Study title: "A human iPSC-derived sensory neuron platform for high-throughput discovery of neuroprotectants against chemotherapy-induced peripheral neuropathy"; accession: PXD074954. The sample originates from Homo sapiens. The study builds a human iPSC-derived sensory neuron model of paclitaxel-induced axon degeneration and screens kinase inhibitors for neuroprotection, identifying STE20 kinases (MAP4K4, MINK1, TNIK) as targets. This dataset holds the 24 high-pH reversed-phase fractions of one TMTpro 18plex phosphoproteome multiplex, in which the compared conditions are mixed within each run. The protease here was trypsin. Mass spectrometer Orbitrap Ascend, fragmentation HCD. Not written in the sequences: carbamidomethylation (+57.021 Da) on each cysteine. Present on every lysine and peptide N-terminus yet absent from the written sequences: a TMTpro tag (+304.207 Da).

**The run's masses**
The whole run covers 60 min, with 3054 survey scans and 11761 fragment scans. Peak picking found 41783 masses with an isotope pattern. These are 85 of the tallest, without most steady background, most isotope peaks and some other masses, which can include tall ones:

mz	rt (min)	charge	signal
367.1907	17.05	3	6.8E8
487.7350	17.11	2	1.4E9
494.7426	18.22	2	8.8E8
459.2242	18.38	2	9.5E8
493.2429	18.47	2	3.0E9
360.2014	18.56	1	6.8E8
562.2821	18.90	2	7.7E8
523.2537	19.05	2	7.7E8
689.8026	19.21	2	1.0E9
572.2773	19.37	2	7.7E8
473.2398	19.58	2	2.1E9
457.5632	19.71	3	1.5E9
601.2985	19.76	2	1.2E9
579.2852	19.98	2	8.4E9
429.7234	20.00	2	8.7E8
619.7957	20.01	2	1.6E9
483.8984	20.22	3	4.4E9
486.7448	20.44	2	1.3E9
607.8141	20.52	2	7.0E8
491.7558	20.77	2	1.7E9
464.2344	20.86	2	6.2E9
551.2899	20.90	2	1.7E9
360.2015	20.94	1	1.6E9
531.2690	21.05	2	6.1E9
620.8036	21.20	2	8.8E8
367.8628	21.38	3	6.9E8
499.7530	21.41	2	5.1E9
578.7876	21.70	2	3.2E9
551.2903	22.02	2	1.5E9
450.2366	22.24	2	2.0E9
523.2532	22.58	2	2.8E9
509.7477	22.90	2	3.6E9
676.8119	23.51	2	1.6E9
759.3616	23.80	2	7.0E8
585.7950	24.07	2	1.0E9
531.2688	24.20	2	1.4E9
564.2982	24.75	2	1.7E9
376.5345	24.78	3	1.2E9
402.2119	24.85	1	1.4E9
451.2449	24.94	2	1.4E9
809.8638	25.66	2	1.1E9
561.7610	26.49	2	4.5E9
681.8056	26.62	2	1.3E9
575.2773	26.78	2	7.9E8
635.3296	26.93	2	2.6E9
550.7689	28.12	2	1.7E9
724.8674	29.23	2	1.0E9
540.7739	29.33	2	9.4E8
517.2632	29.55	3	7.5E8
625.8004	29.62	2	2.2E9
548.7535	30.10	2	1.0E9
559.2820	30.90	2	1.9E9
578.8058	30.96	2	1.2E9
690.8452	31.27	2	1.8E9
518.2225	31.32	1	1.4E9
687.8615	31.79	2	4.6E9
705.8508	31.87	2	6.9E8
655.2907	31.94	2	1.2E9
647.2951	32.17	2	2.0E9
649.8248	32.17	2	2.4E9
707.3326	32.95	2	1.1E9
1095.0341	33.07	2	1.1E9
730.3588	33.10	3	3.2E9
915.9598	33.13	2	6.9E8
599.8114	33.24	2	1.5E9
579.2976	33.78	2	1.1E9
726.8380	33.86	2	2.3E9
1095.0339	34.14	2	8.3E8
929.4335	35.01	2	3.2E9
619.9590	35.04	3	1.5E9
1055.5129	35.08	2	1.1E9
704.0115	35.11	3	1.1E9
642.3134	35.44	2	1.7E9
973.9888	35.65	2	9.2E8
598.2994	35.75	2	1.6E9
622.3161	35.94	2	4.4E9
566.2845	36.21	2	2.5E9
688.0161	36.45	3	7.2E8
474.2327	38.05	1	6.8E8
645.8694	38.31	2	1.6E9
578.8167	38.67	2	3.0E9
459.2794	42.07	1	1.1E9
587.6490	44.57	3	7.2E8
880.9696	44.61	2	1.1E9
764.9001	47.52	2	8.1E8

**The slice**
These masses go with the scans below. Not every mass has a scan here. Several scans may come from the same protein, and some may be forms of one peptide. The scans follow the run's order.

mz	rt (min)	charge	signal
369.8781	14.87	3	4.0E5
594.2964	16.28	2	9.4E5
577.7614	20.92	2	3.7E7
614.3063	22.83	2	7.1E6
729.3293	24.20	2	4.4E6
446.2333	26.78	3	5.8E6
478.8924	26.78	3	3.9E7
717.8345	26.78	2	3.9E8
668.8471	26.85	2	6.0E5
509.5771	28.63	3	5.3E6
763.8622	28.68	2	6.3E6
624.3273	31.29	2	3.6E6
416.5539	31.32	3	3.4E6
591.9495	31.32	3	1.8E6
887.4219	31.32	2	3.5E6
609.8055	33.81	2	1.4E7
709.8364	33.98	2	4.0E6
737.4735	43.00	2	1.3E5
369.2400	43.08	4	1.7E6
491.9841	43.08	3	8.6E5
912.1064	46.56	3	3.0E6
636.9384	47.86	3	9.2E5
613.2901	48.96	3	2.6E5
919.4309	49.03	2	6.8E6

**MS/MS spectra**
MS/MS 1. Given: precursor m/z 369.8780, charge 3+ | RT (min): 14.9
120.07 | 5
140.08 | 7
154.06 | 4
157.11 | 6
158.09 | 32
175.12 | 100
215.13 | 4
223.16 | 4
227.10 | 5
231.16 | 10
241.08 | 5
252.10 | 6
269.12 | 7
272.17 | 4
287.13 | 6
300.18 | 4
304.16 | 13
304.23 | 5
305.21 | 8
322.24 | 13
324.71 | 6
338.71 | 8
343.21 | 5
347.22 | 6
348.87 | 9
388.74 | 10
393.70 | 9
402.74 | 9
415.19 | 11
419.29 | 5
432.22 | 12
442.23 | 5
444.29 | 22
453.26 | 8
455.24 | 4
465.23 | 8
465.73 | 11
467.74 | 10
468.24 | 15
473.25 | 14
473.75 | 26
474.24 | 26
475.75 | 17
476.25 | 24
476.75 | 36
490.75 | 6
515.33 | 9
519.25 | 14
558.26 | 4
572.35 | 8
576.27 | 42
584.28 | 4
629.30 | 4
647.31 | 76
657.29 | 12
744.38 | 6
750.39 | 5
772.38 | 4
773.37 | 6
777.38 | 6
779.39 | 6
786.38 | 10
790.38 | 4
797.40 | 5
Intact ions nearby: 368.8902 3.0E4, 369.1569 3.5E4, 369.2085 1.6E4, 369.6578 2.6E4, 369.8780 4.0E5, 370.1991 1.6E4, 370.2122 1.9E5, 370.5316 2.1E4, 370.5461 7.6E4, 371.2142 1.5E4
Peptide call: RAGSQER
ID confidence: 0.99
From: YLP motif-containing protein 1 (YLPM1, P49750) (or a close relative)
Ions assigned:
175.12,y1
304.16,y2
432.22,y3
519.25,y4
576.27,y5
647.31,y6
231.16,b1^2
338.71,b4^2
402.74,b5^2
157.11,y1-H2O
158.09,y1-NH3
287.13,y2-NH3
415.19,y3-NH3
558.26,y5-H2O
629.30,y6-H2O
515.33,b2-NH3
572.35,b3-NH3
305.21,cleaved tag

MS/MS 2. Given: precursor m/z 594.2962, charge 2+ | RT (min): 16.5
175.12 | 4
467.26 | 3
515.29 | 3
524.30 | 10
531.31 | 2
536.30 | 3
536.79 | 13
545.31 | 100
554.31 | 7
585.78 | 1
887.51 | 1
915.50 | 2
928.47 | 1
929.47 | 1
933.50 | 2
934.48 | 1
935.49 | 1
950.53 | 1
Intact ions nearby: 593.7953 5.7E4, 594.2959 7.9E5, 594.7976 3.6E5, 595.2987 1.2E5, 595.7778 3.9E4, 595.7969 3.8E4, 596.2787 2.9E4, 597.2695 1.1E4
Peptide call: RAGS[Phospho]QER
ID confidence: 0.60
From: YLP motif-containing protein 1 (YLPM1, P49750) (or a close relative), if the peptide is right
Ions assigned:
175.12,y1
915.50,b6-H3PO4
545.31,p-H3PO4^2
585.78,p-NH3^2

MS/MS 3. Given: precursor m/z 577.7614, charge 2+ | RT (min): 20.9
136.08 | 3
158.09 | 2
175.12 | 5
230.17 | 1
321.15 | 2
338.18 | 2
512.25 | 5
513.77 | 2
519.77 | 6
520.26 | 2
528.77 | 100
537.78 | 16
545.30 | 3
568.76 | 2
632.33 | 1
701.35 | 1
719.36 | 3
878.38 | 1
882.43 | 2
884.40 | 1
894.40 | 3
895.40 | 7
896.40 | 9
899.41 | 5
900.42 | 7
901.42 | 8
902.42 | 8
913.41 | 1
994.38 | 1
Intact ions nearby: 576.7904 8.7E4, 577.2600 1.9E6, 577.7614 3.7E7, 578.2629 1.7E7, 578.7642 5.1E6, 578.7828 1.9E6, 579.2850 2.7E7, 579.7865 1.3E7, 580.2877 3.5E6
Peptide call: GNS[Phospho]SSYR
ID confidence: 0.90
From: YLP motif-containing protein 1 (YLPM1, P49750)
Ions assigned:
175.12,y1
338.18,y2
512.25,y4
158.09,y1-NH3
321.15,y2-NH3
545.30,b3-H3PO4
632.33,b4-H3PO4
719.36,b5-H3PO4
882.43,b6-H3PO4
528.77,p-H3PO4^2
568.76,p-H2O^2
136.08,immonium Y

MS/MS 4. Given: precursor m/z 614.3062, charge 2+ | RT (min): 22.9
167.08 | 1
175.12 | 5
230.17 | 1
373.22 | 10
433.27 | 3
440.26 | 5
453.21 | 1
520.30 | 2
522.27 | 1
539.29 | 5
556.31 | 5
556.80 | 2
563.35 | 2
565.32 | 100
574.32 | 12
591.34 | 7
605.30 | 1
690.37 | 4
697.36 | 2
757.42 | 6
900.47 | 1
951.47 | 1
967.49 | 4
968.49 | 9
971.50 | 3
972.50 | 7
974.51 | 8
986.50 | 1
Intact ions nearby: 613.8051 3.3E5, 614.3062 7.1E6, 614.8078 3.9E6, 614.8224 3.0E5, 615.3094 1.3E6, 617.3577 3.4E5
Peptide call: QSAPS[Phospho]PTR
ID confidence: 0.99
From: Isoform 4 of Rap guanine nucleotide exchange factor 1 (RAPGEF1, Q13905-4) (or a close relative)
Ions assigned:
175.12,y1
373.22,y3
433.27,b1
520.30,b2
591.34,b3
539.29,y5-H3PO4
697.36,y7-H3PO4
757.42,b5-H3PO4
563.35,a3
565.32,p-H3PO4^2
605.30,p-H2O^2

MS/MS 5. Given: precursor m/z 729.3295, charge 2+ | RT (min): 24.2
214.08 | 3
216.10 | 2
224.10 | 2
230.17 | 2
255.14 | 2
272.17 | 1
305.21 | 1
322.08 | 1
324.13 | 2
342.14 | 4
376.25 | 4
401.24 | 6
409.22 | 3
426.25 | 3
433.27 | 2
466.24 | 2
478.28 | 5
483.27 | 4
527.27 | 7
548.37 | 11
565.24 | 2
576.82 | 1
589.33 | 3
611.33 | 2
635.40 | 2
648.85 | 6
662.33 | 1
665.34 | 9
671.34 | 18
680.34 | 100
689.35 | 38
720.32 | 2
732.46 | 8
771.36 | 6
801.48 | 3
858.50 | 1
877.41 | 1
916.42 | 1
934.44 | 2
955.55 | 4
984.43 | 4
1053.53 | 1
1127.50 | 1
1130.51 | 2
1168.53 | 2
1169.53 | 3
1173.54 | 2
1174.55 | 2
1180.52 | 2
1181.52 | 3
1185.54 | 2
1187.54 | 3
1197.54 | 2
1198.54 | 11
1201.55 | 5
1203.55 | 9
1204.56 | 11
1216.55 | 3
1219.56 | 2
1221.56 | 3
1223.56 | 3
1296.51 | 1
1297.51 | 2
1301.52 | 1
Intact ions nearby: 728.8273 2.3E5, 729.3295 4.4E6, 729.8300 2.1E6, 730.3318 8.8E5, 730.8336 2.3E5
Peptide call: AGSS[Phospho]CQGPGPR
ID confidence: 0.75
Could also be: AGS[Phospho]SCQGPGPR [0.25]
These differ only in where the modification sits.
From: Protein Daple (CCDC88C, Q9P219)
Ions assigned for the first candidate:
272.17,y2
426.25,y4
483.27,y5
611.33,y6
771.36,y7
376.25,b1
433.27,b2
255.14,y2-NH3
409.22,y4-NH3
466.24,y5-NH3
984.43,y10-H3PO4
589.33,b4-H3PO4
877.41,b6-H3PO4
934.44,b7-H3PO4
680.34,p-H3PO4^2
720.32,p-H2O^2
305.21,cleaved tag

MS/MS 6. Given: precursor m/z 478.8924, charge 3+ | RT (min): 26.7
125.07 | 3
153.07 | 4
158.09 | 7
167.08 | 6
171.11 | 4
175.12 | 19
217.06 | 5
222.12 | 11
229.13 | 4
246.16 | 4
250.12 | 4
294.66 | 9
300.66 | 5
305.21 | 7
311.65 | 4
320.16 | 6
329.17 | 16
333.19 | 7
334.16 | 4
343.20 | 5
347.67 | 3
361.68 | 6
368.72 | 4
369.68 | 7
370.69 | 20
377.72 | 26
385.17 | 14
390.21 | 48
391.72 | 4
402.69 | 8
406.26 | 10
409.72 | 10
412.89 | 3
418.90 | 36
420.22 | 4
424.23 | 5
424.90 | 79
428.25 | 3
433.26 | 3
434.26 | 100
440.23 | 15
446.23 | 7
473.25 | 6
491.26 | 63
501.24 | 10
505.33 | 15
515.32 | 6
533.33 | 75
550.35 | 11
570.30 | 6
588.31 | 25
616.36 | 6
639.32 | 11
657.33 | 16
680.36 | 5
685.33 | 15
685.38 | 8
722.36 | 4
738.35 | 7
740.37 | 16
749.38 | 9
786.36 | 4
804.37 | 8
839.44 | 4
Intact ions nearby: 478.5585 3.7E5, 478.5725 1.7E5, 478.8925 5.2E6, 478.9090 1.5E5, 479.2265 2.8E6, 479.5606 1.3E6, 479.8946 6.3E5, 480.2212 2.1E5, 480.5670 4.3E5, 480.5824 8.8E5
Peptide call: EVM[Oxidation]S[Phospho]PTGSAR
ID confidence: 0.99
From: RNA-binding protein Musashi homolog 1 (MSI1, O43347)
Ions assigned:
175.12,y1
246.16,y2
333.19,y3
390.21,y4
491.26,y5
588.31,y6
294.66,y6^2
434.26,b1
533.33,b2
680.36,b3
158.09,y1-NH3
229.13,y2-NH3
473.25,y5-H2O
570.30,y6-H2O
657.33,y7-H3PO4
329.17,y7-H3PO4^2
804.37,y8-H3PO4
402.69,y8-H3PO4^2
515.32,b2-H2O
616.36,b3-CH4SO
749.38,b4-H3PO4
406.26,a1
505.33,a2
446.23,p-H3PO4^3
305.21,cleaved tag

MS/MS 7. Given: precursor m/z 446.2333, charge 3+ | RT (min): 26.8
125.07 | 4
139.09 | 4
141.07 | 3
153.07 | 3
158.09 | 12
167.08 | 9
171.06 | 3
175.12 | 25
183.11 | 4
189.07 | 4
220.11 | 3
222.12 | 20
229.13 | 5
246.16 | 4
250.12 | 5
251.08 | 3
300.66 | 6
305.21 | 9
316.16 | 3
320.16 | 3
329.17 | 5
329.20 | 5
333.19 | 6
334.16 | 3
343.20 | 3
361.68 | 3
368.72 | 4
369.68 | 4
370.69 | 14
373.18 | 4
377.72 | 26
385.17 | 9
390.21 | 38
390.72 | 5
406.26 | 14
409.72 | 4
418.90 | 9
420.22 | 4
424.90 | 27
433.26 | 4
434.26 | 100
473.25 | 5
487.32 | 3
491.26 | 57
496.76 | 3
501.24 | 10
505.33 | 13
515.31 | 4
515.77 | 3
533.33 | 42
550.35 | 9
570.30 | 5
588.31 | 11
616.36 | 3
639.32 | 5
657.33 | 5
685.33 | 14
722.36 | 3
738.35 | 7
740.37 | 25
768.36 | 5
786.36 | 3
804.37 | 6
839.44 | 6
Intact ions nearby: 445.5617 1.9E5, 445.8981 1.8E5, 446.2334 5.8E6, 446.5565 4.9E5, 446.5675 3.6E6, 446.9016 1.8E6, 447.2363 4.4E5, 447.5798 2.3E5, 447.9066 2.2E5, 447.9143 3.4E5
Relative to scan 6, the neutral mass is about 97.98 Da lighter. Recurring here: that scan's b1, b2, y1, y2, y3, y4, y5 and y6.
Peptide call: EVM[Oxidation]S[Dehydrated]PTGSAR
ID confidence: 0.90
From: RNA-binding protein Musashi homolog 1 (MSI1, O43347)
Ions assigned:
175.12,y1
246.16,y2
333.19,y3
390.21,y4
491.26,y5
588.31,y6
657.33,y7
329.17,y7^2
804.37,y8
434.26,b1
533.33,b2
158.09,y1-NH3
229.13,y2-NH3
316.16,y3-NH3
373.18,y4-NH3
473.25,y5-H2O
570.30,y6-H2O
639.32,y7-H2O
320.16,y7-H2O^2
740.37,y8-CH4SO
786.36,y8-H2O
839.44,y9-CH4SO
515.31,b2-H2O
616.36,b3-CH4SO
406.26,a1
505.33,a2
424.90,p-CH4SO^3
139.09,int. S[Dehydrated]P-CO
167.08,int. S[Dehydrated]P
305.21,cleaved tag

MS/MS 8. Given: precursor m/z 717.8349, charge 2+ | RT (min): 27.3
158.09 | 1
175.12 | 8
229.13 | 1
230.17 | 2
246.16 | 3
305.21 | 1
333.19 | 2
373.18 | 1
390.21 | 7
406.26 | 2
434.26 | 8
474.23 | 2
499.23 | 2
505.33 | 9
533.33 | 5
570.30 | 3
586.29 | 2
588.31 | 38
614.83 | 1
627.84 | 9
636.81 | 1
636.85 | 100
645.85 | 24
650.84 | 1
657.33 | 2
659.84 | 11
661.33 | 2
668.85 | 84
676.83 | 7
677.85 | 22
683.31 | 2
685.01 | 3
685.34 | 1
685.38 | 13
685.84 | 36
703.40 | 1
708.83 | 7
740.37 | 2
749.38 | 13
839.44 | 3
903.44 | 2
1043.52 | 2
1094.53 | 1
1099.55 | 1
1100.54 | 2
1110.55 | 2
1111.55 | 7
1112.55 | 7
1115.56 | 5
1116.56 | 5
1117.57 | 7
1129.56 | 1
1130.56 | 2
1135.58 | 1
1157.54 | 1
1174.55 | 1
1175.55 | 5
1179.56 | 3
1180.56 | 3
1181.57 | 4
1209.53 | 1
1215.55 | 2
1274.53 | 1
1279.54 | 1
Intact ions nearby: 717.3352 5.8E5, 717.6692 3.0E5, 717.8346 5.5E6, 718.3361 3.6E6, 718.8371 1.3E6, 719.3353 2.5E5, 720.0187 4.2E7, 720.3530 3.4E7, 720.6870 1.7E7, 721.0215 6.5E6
Same neutral mass as scan 6, in a different charge state. The peaks in common include that scan's b1, b2, y1, y2, y3, y4 and y6.
Peptide call: EVM[Oxidation]S[Phospho]PTGSAR
ID confidence: 0.99
From: RNA-binding protein Musashi homolog 1 (MSI1, O43347)
Ions assigned:
175.12,y1
246.16,y2
333.19,y3
390.21,y4
588.31,y6
434.26,b1
533.33,b2
158.09,y1-NH3
229.13,y2-NH3
373.18,y4-NH3
474.23,y5-NH3
570.30,y6-H2O
657.33,y7-H3PO4
903.44,y9-H3PO4
749.38,b4-H3PO4
406.26,a1
505.33,a2
668.85,p-H3PO4^2
685.84,p-CH4SO^2
708.83,p-H2O^2
305.21,cleaved tag

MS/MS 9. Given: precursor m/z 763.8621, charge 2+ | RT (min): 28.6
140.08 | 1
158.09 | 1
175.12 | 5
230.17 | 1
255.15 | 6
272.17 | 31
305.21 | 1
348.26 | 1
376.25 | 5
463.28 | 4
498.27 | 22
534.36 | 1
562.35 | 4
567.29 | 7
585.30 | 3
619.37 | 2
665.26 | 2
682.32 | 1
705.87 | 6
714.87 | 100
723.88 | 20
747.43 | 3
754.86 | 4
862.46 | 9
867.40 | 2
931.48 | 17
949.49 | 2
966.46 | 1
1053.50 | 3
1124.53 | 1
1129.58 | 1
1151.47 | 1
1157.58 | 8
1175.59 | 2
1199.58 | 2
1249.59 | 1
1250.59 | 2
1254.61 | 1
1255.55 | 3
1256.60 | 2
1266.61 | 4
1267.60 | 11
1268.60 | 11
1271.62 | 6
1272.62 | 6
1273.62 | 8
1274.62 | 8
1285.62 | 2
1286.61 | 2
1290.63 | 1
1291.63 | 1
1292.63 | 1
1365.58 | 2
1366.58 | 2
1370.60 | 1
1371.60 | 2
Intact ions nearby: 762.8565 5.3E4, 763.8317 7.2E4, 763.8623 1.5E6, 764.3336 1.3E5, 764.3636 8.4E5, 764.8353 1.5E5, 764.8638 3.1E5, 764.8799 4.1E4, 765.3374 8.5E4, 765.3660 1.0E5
Peptide call: ASVGQDS[Phospho]PEPR
ID confidence: 0.99
From: Plexin domain-containing protein 2 (PLXDC2, Q6UX71)
Ions assigned:
175.12,y1
272.17,y2
498.27,y4
665.26,y5
1151.47,y10
376.25,b1
463.28,b2
562.35,b3
619.37,b4
747.43,b5
862.46,b6
1255.55,b9
158.09,y1-NH3
255.15,y2-NH3
567.29,y5-H3PO4
682.32,y6-H3PO4
867.40,y8-H3PO4
966.46,y9-H3PO4
1053.50,y10-H3PO4
931.48,b7-H3PO4
1157.58,b9-H3PO4
348.26,a1
534.36,a3
714.87,p-H3PO4^2
754.86,p-H2O^2
305.21,cleaved tag

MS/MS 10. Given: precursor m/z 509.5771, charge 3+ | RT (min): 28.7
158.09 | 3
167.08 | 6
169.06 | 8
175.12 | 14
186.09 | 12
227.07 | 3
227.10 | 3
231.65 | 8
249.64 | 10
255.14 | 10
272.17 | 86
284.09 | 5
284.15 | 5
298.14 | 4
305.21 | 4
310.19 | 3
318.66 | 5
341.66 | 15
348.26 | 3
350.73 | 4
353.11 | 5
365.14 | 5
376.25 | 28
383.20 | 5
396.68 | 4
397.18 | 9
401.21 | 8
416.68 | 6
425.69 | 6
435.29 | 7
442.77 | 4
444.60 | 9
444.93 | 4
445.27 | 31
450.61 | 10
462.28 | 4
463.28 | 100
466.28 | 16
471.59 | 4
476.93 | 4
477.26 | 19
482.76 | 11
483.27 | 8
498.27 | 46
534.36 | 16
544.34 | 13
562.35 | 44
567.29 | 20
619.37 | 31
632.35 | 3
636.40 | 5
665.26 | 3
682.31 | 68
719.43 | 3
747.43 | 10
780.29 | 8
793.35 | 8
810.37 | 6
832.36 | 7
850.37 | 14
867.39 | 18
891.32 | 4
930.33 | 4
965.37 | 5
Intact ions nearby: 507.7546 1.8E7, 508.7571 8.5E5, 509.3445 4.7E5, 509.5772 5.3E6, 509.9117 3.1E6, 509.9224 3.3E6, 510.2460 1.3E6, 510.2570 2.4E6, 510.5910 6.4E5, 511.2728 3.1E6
Same neutral mass as scan 9, in a different charge state and at about the same time. Recurring here: scan 9's b2, b3, b4, b5, y1, y2, y4 and y5.
Peptide call: ASVGQDS[Phospho]PEPR
ID confidence: 0.99
From: Plexin domain-containing protein 2 (PLXDC2, Q6UX71)
Ions assigned:
175.12,y1
272.17,y2
401.21,y3
498.27,y4
249.64,y4^2
665.26,y5
780.29,y6
965.37,y8
376.25,b1
463.28,b2
562.35,b3
619.37,b4
747.43,b5
158.09,y1-NH3
255.14,y2-NH3
383.20,y3-H2O
567.29,y5-H3PO4
284.15,y5-H3PO4^2
682.31,y6-H3PO4
341.66,y6-H3PO4^2
810.37,y7-H3PO4
891.32,y7-NH3
867.39,y8-H3PO4
445.27,b2-H2O
544.34,b3-H2O
348.26,a1
435.29,a2
534.36,a3
719.43,a5
186.09,int. GQ
227.10,int. PE
305.21,cleaved tag

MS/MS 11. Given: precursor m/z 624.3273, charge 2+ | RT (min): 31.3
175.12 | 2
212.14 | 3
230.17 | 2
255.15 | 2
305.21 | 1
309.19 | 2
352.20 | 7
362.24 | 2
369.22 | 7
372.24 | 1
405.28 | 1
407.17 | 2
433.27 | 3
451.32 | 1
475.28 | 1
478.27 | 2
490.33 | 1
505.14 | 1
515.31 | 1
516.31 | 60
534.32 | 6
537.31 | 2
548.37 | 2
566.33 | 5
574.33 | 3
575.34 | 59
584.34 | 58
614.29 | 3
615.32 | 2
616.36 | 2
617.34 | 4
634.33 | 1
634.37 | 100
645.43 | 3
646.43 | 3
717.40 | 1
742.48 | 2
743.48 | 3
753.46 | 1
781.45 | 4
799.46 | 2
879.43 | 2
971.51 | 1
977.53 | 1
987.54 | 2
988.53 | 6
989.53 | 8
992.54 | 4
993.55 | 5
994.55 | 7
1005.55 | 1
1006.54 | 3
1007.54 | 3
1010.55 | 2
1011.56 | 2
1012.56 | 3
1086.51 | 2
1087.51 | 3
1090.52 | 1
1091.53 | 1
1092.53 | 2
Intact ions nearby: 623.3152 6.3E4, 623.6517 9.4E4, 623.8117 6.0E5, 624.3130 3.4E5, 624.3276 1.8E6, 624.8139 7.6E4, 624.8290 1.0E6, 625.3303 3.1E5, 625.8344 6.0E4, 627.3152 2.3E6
Peptide call: GAT[Phospho]PPAPPR
ID confidence: 0.99
From: Sterile alpha motif domain-containing protein 1 (SAMD1, Q6SPF0)
Ions assigned:
175.12,y1
369.22,y3
537.31,y5
634.37,y6
362.24,b1
433.27,b2
614.29,b3
879.43,b6
255.15,y2-NH3
352.20,y3-NH3
617.34,y6-NH3
717.40,y7-H3PO4
516.31,b3-H3PO4
781.45,b6-H3PO4
405.28,a2
575.34,p-H3PO4^2
615.32,p-H2O^2
305.21,cleaved tag

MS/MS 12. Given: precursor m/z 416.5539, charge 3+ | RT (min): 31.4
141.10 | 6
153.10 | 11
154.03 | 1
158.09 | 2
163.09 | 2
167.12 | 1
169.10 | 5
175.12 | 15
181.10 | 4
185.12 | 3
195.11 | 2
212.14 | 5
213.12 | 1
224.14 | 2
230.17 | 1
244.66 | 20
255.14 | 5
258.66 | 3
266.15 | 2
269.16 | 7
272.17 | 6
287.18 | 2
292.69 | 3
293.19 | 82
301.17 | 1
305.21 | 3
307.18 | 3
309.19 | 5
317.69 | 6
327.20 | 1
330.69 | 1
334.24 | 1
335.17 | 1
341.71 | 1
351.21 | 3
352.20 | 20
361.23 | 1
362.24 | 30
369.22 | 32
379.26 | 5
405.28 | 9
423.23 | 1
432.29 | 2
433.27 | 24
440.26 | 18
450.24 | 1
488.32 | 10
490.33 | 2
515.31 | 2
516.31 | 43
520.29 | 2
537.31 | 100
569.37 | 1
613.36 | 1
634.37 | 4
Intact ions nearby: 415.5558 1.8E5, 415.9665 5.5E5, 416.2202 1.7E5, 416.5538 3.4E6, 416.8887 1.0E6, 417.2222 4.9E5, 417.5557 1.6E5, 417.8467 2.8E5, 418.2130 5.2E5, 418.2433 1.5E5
The same neutral mass as scan 11, at another charge and at about the same time. Recurring here: that scan's b1, b2, y1, y3, y5 and y6.
Peptide call: GAT[Phospho]PPAPPR
ID confidence: 0.99
From: Sterile alpha motif domain-containing protein 1 (SAMD1, Q6SPF0)
Ions assigned:
175.12,y1
272.17,y2
369.22,y3
185.12,y3^2
440.26,y4
537.31,y5
269.16,y5^2
634.37,y6
317.69,y6^2
362.24,b1
433.27,b2
158.09,y1-NH3
255.14,y2-NH3
351.21,y3-H2O
352.20,y3-NH3
423.23,y4-NH3
520.29,y5-NH3
516.31,b3-H3PO4
613.36,b4-H3PO4
334.24,a1
405.28,a2
141.10,int. PA-CO
167.12,int. PP-CO
169.10,int. PA
195.11,int. PP
266.15,int. PPA
305.21,cleaved tag

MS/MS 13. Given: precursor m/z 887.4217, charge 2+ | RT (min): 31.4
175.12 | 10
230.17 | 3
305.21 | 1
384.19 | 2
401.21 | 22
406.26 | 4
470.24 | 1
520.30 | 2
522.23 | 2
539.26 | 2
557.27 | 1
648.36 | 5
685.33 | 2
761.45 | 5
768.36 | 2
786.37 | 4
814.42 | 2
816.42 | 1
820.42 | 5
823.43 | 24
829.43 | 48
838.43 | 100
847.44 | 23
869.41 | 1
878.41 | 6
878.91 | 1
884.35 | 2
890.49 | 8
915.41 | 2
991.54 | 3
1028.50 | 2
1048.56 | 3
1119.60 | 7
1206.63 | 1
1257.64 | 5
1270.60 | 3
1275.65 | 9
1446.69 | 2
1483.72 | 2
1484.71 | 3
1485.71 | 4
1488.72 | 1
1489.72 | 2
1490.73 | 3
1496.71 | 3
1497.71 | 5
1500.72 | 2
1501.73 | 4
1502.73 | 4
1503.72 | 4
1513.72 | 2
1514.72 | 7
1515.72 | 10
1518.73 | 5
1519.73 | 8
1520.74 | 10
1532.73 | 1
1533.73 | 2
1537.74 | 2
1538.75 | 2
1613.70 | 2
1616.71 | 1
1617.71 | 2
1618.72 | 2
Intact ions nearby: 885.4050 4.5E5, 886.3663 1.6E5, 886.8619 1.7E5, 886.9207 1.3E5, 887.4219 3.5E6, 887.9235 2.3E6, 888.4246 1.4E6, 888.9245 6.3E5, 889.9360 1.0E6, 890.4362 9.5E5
Peptide call: TNQLETGASS[Phospho]PER
ID confidence: 0.99
From: Zinc finger and BTB domain-containing protein 20 (ZBTB20, Q9HC78)
Ions assigned:
175.12,y1
401.21,y3
884.35,y8
406.26,b1
520.30,b2
648.36,b3
761.45,b4
890.49,b5
991.54,b6
1048.56,b7
1119.60,b8
1206.63,b9
384.19,y3-NH3
470.24,y4-H3PO4
557.27,y5-H3PO4
685.33,y7-H3PO4
786.37,y8-H3PO4
915.41,y9-H3PO4
1028.50,y10-H3PO4
1270.60,y12-H3PO4
1275.65,b10-H3PO4
838.43,p-H3PO4^2
878.41,p-H2O^2
878.91,p-NH3^2
305.21,cleaved tag

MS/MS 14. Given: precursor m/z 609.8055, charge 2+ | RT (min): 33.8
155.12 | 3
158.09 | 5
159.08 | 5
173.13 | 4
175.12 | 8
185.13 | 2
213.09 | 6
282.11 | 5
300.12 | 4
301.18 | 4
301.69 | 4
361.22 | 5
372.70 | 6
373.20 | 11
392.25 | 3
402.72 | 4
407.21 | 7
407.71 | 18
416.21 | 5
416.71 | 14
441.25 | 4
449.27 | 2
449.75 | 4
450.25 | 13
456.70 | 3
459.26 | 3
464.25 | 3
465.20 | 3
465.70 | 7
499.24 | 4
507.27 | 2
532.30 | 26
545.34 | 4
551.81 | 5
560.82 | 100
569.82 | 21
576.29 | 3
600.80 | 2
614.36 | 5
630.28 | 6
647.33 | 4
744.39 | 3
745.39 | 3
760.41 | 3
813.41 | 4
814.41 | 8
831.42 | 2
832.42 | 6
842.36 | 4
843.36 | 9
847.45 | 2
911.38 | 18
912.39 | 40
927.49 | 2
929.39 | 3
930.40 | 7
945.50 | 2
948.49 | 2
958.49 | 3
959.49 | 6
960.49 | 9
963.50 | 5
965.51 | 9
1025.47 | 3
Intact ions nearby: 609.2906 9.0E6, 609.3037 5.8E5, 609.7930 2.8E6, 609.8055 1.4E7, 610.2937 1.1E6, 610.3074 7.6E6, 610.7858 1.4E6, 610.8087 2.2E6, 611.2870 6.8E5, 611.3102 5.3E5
Peptide call: SDS[Phospho]AISVR
ID confidence: 0.99
From: E3 ubiquitin-protein ligase TRAF7 (TRAF7, Q6Q0C0)
Ions assigned:
175.12,y1
361.22,y3
545.34,y5
392.25,b1
507.27,b2
158.09,y1-NH3
614.36,y6-H3PO4
576.29,b3-H3PO4
647.33,b4-H3PO4
760.41,b5-H3PO4
847.45,b6-H3PO4
560.82,p-H3PO4^2
600.80,p-H2O^2

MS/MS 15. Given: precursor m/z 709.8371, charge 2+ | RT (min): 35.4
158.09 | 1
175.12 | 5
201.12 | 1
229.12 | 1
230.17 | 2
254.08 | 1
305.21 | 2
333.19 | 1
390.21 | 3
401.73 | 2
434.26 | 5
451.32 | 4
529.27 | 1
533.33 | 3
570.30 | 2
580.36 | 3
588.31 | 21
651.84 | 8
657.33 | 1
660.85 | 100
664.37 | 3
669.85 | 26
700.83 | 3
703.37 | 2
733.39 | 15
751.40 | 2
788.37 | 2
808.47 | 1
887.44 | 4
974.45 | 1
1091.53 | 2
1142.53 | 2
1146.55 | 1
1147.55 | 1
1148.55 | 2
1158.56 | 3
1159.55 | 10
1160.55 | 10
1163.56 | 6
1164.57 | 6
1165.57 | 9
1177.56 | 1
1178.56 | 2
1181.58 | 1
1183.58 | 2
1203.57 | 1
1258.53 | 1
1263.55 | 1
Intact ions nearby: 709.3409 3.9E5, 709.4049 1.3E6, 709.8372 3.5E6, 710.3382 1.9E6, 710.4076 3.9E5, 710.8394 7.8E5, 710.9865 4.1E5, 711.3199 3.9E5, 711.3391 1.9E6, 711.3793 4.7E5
Compared with scan 8, the neutral mass is about 16.00 Da lighter. Shared peaks include that scan's b1, b2, y1, y3, y4 and y6.
Peptide call: EVMS[Phospho]PTGSAR
ID confidence: 0.98
From: RNA-binding protein Musashi homolog 1 (MSI1, O43347)
Ions assigned:
175.12,y1
333.19,y3
390.21,y4
588.31,y6
434.26,b1
533.33,b2
664.37,b3
158.09,y1-NH3
570.30,y6-H2O
657.33,y7-H3PO4
788.37,y8-H3PO4
887.44,y9-H3PO4
733.39,b4-H3PO4
660.85,p-H3PO4^2
700.83,p-H2O^2
305.21,cleaved tag

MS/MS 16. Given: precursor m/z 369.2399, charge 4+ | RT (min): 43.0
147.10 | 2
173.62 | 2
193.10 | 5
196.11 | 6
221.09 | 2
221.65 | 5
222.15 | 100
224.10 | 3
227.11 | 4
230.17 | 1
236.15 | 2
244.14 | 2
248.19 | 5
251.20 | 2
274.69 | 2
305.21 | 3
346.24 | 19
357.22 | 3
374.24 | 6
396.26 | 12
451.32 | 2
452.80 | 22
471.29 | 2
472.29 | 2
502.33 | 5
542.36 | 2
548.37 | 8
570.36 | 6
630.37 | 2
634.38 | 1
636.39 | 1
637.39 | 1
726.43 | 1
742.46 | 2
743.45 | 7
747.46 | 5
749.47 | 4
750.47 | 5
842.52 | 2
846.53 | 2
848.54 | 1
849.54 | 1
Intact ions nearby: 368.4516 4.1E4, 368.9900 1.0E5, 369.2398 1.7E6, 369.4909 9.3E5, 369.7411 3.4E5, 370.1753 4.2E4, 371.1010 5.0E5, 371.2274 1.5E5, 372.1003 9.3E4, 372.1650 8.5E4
Peptide call: S[Dehydrated]PVKTVPR
ID confidence: 0.90
From: Protein TASOR 2 (TASOR2, Q5VWN6)
Ions assigned:
472.29,y4
452.80,y5^2
502.33,y6^2
374.24,b1
471.29,b2
570.36,b3
346.24,a1
542.36,a3
305.21,cleaved tag

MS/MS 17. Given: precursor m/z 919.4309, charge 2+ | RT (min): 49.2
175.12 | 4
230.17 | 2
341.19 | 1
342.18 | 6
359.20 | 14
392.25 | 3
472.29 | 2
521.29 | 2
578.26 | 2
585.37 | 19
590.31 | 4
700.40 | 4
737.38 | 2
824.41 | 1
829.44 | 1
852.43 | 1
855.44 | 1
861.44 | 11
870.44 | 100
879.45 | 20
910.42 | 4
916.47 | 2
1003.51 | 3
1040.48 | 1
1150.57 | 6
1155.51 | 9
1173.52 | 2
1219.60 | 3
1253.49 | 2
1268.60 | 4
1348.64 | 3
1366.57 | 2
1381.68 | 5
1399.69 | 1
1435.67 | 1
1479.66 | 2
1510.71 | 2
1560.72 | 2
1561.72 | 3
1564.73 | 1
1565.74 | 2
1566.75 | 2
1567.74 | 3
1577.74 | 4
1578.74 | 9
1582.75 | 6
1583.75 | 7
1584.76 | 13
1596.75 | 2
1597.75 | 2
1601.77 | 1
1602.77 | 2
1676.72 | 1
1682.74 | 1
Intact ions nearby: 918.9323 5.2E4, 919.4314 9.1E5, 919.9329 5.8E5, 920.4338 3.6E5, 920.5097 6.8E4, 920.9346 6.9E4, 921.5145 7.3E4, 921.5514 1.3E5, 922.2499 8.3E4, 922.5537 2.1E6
Peptide call: SES[Phospho]FSSEDLIPSR
ID confidence: 0.99
From: Protein Daple (CCDC88C, Q9P219)
Ions assigned:
175.12,y1
359.20,y3
472.29,y4
585.37,y5
700.40,y6
829.44,y7
916.47,y8
1003.51,y9
1150.57,y10
392.25,b1
521.29,b2
1253.49,b8
1366.57,b9
1479.66,b10
341.19,y3-H2O
342.18,y3-NH3
1219.60,y11-H3PO4
1348.64,y12-H3PO4
590.31,b3-H3PO4
737.38,b4-H3PO4
824.41,b5-H3PO4
1040.48,b7-H3PO4
1155.51,b8-H3PO4
1268.60,b9-H3PO4
1381.68,b10-H3PO4
870.44,p-H3PO4^2
910.42,p-H2O^2

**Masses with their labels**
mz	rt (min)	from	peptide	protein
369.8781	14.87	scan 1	RAGSQER	YLPM1 (or a close relative)
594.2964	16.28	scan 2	RAGS[Phospho]QER (uncertain)	YLPM1 (or a close relative), if the peptide is right
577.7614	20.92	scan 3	GNS[Phospho]SSYR	YLPM1
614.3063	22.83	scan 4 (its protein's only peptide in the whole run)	QSAPS[Phospho]PTR	RAPGEF1 (or a close relative) (rests on one peptide)
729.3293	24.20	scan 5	AGSS[Phospho]CQGPGPR (site uncertain)	CCDC88C
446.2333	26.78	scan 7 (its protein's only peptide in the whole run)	EVM[Oxidation]S[Dehydrated]PTGSAR	MSI1 (rests on one peptide)
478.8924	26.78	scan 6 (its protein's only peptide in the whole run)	EVM[Oxidation]S[Phospho]PTGSAR	MSI1 (rests on one peptide)
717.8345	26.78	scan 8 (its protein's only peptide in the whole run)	EVM[Oxidation]S[Phospho]PTGSAR	MSI1 (rests on one peptide)
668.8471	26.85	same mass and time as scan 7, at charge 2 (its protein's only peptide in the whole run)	EVM[Oxidation]S[Dehydrated]PTGSAR	MSI1 (rests on one peptide)
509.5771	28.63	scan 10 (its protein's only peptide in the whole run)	ASVGQDS[Phospho]PEPR	PLXDC2 (rests on one peptide)
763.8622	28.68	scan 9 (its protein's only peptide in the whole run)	ASVGQDS[Phospho]PEPR	PLXDC2 (rests on one peptide)
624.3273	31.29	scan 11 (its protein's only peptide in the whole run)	GAT[Phospho]PPAPPR	SAMD1 (rests on one peptide)
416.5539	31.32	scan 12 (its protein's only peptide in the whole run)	GAT[Phospho]PPAPPR	SAMD1 (rests on one peptide)
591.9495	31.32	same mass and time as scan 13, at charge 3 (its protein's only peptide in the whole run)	TNQLETGASS[Phospho]PER	ZBTB20 (rests on one peptide)
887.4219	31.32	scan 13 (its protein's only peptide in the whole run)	TNQLETGASS[Phospho]PER	ZBTB20 (rests on one peptide)
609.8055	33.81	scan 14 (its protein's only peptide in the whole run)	SDS[Phospho]AISVR	TRAF7 (rests on one peptide)
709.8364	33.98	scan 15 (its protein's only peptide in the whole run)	EVMS[Phospho]PTGSAR	MSI1 (rests on one peptide)
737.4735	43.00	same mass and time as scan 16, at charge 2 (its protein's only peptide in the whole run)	S[Dehydrated]PVKTVPR	TASOR2 (rests on one peptide)
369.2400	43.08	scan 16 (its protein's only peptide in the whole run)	S[Dehydrated]PVKTVPR	TASOR2 (rests on one peptide)
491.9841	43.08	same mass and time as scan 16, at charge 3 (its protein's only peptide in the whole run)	S[Dehydrated]PVKTVPR	TASOR2 (rests on one peptide)
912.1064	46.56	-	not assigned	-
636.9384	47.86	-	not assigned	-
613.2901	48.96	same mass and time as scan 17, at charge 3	SES[Phospho]FSSEDLIPSR	CCDC88C
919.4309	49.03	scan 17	SES[Phospho]FSSEDLIPSR	CCDC88C

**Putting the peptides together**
- Scans 1 and 3: 2 peptides of YLP motif-containing protein 1 (YLPM1, P49750). These scans cover residues 1015-1021 and 1116-1122 of its 2146 residues. 1 of the peptides could also come from a close relative. Scan 2 may belong here too.
- Scans 5 and 17: 2 peptides of Protein Daple (CCDC88C, Q9P219). These scans cover residues 1599-1611 and 1867-1877 of its 2028 residues.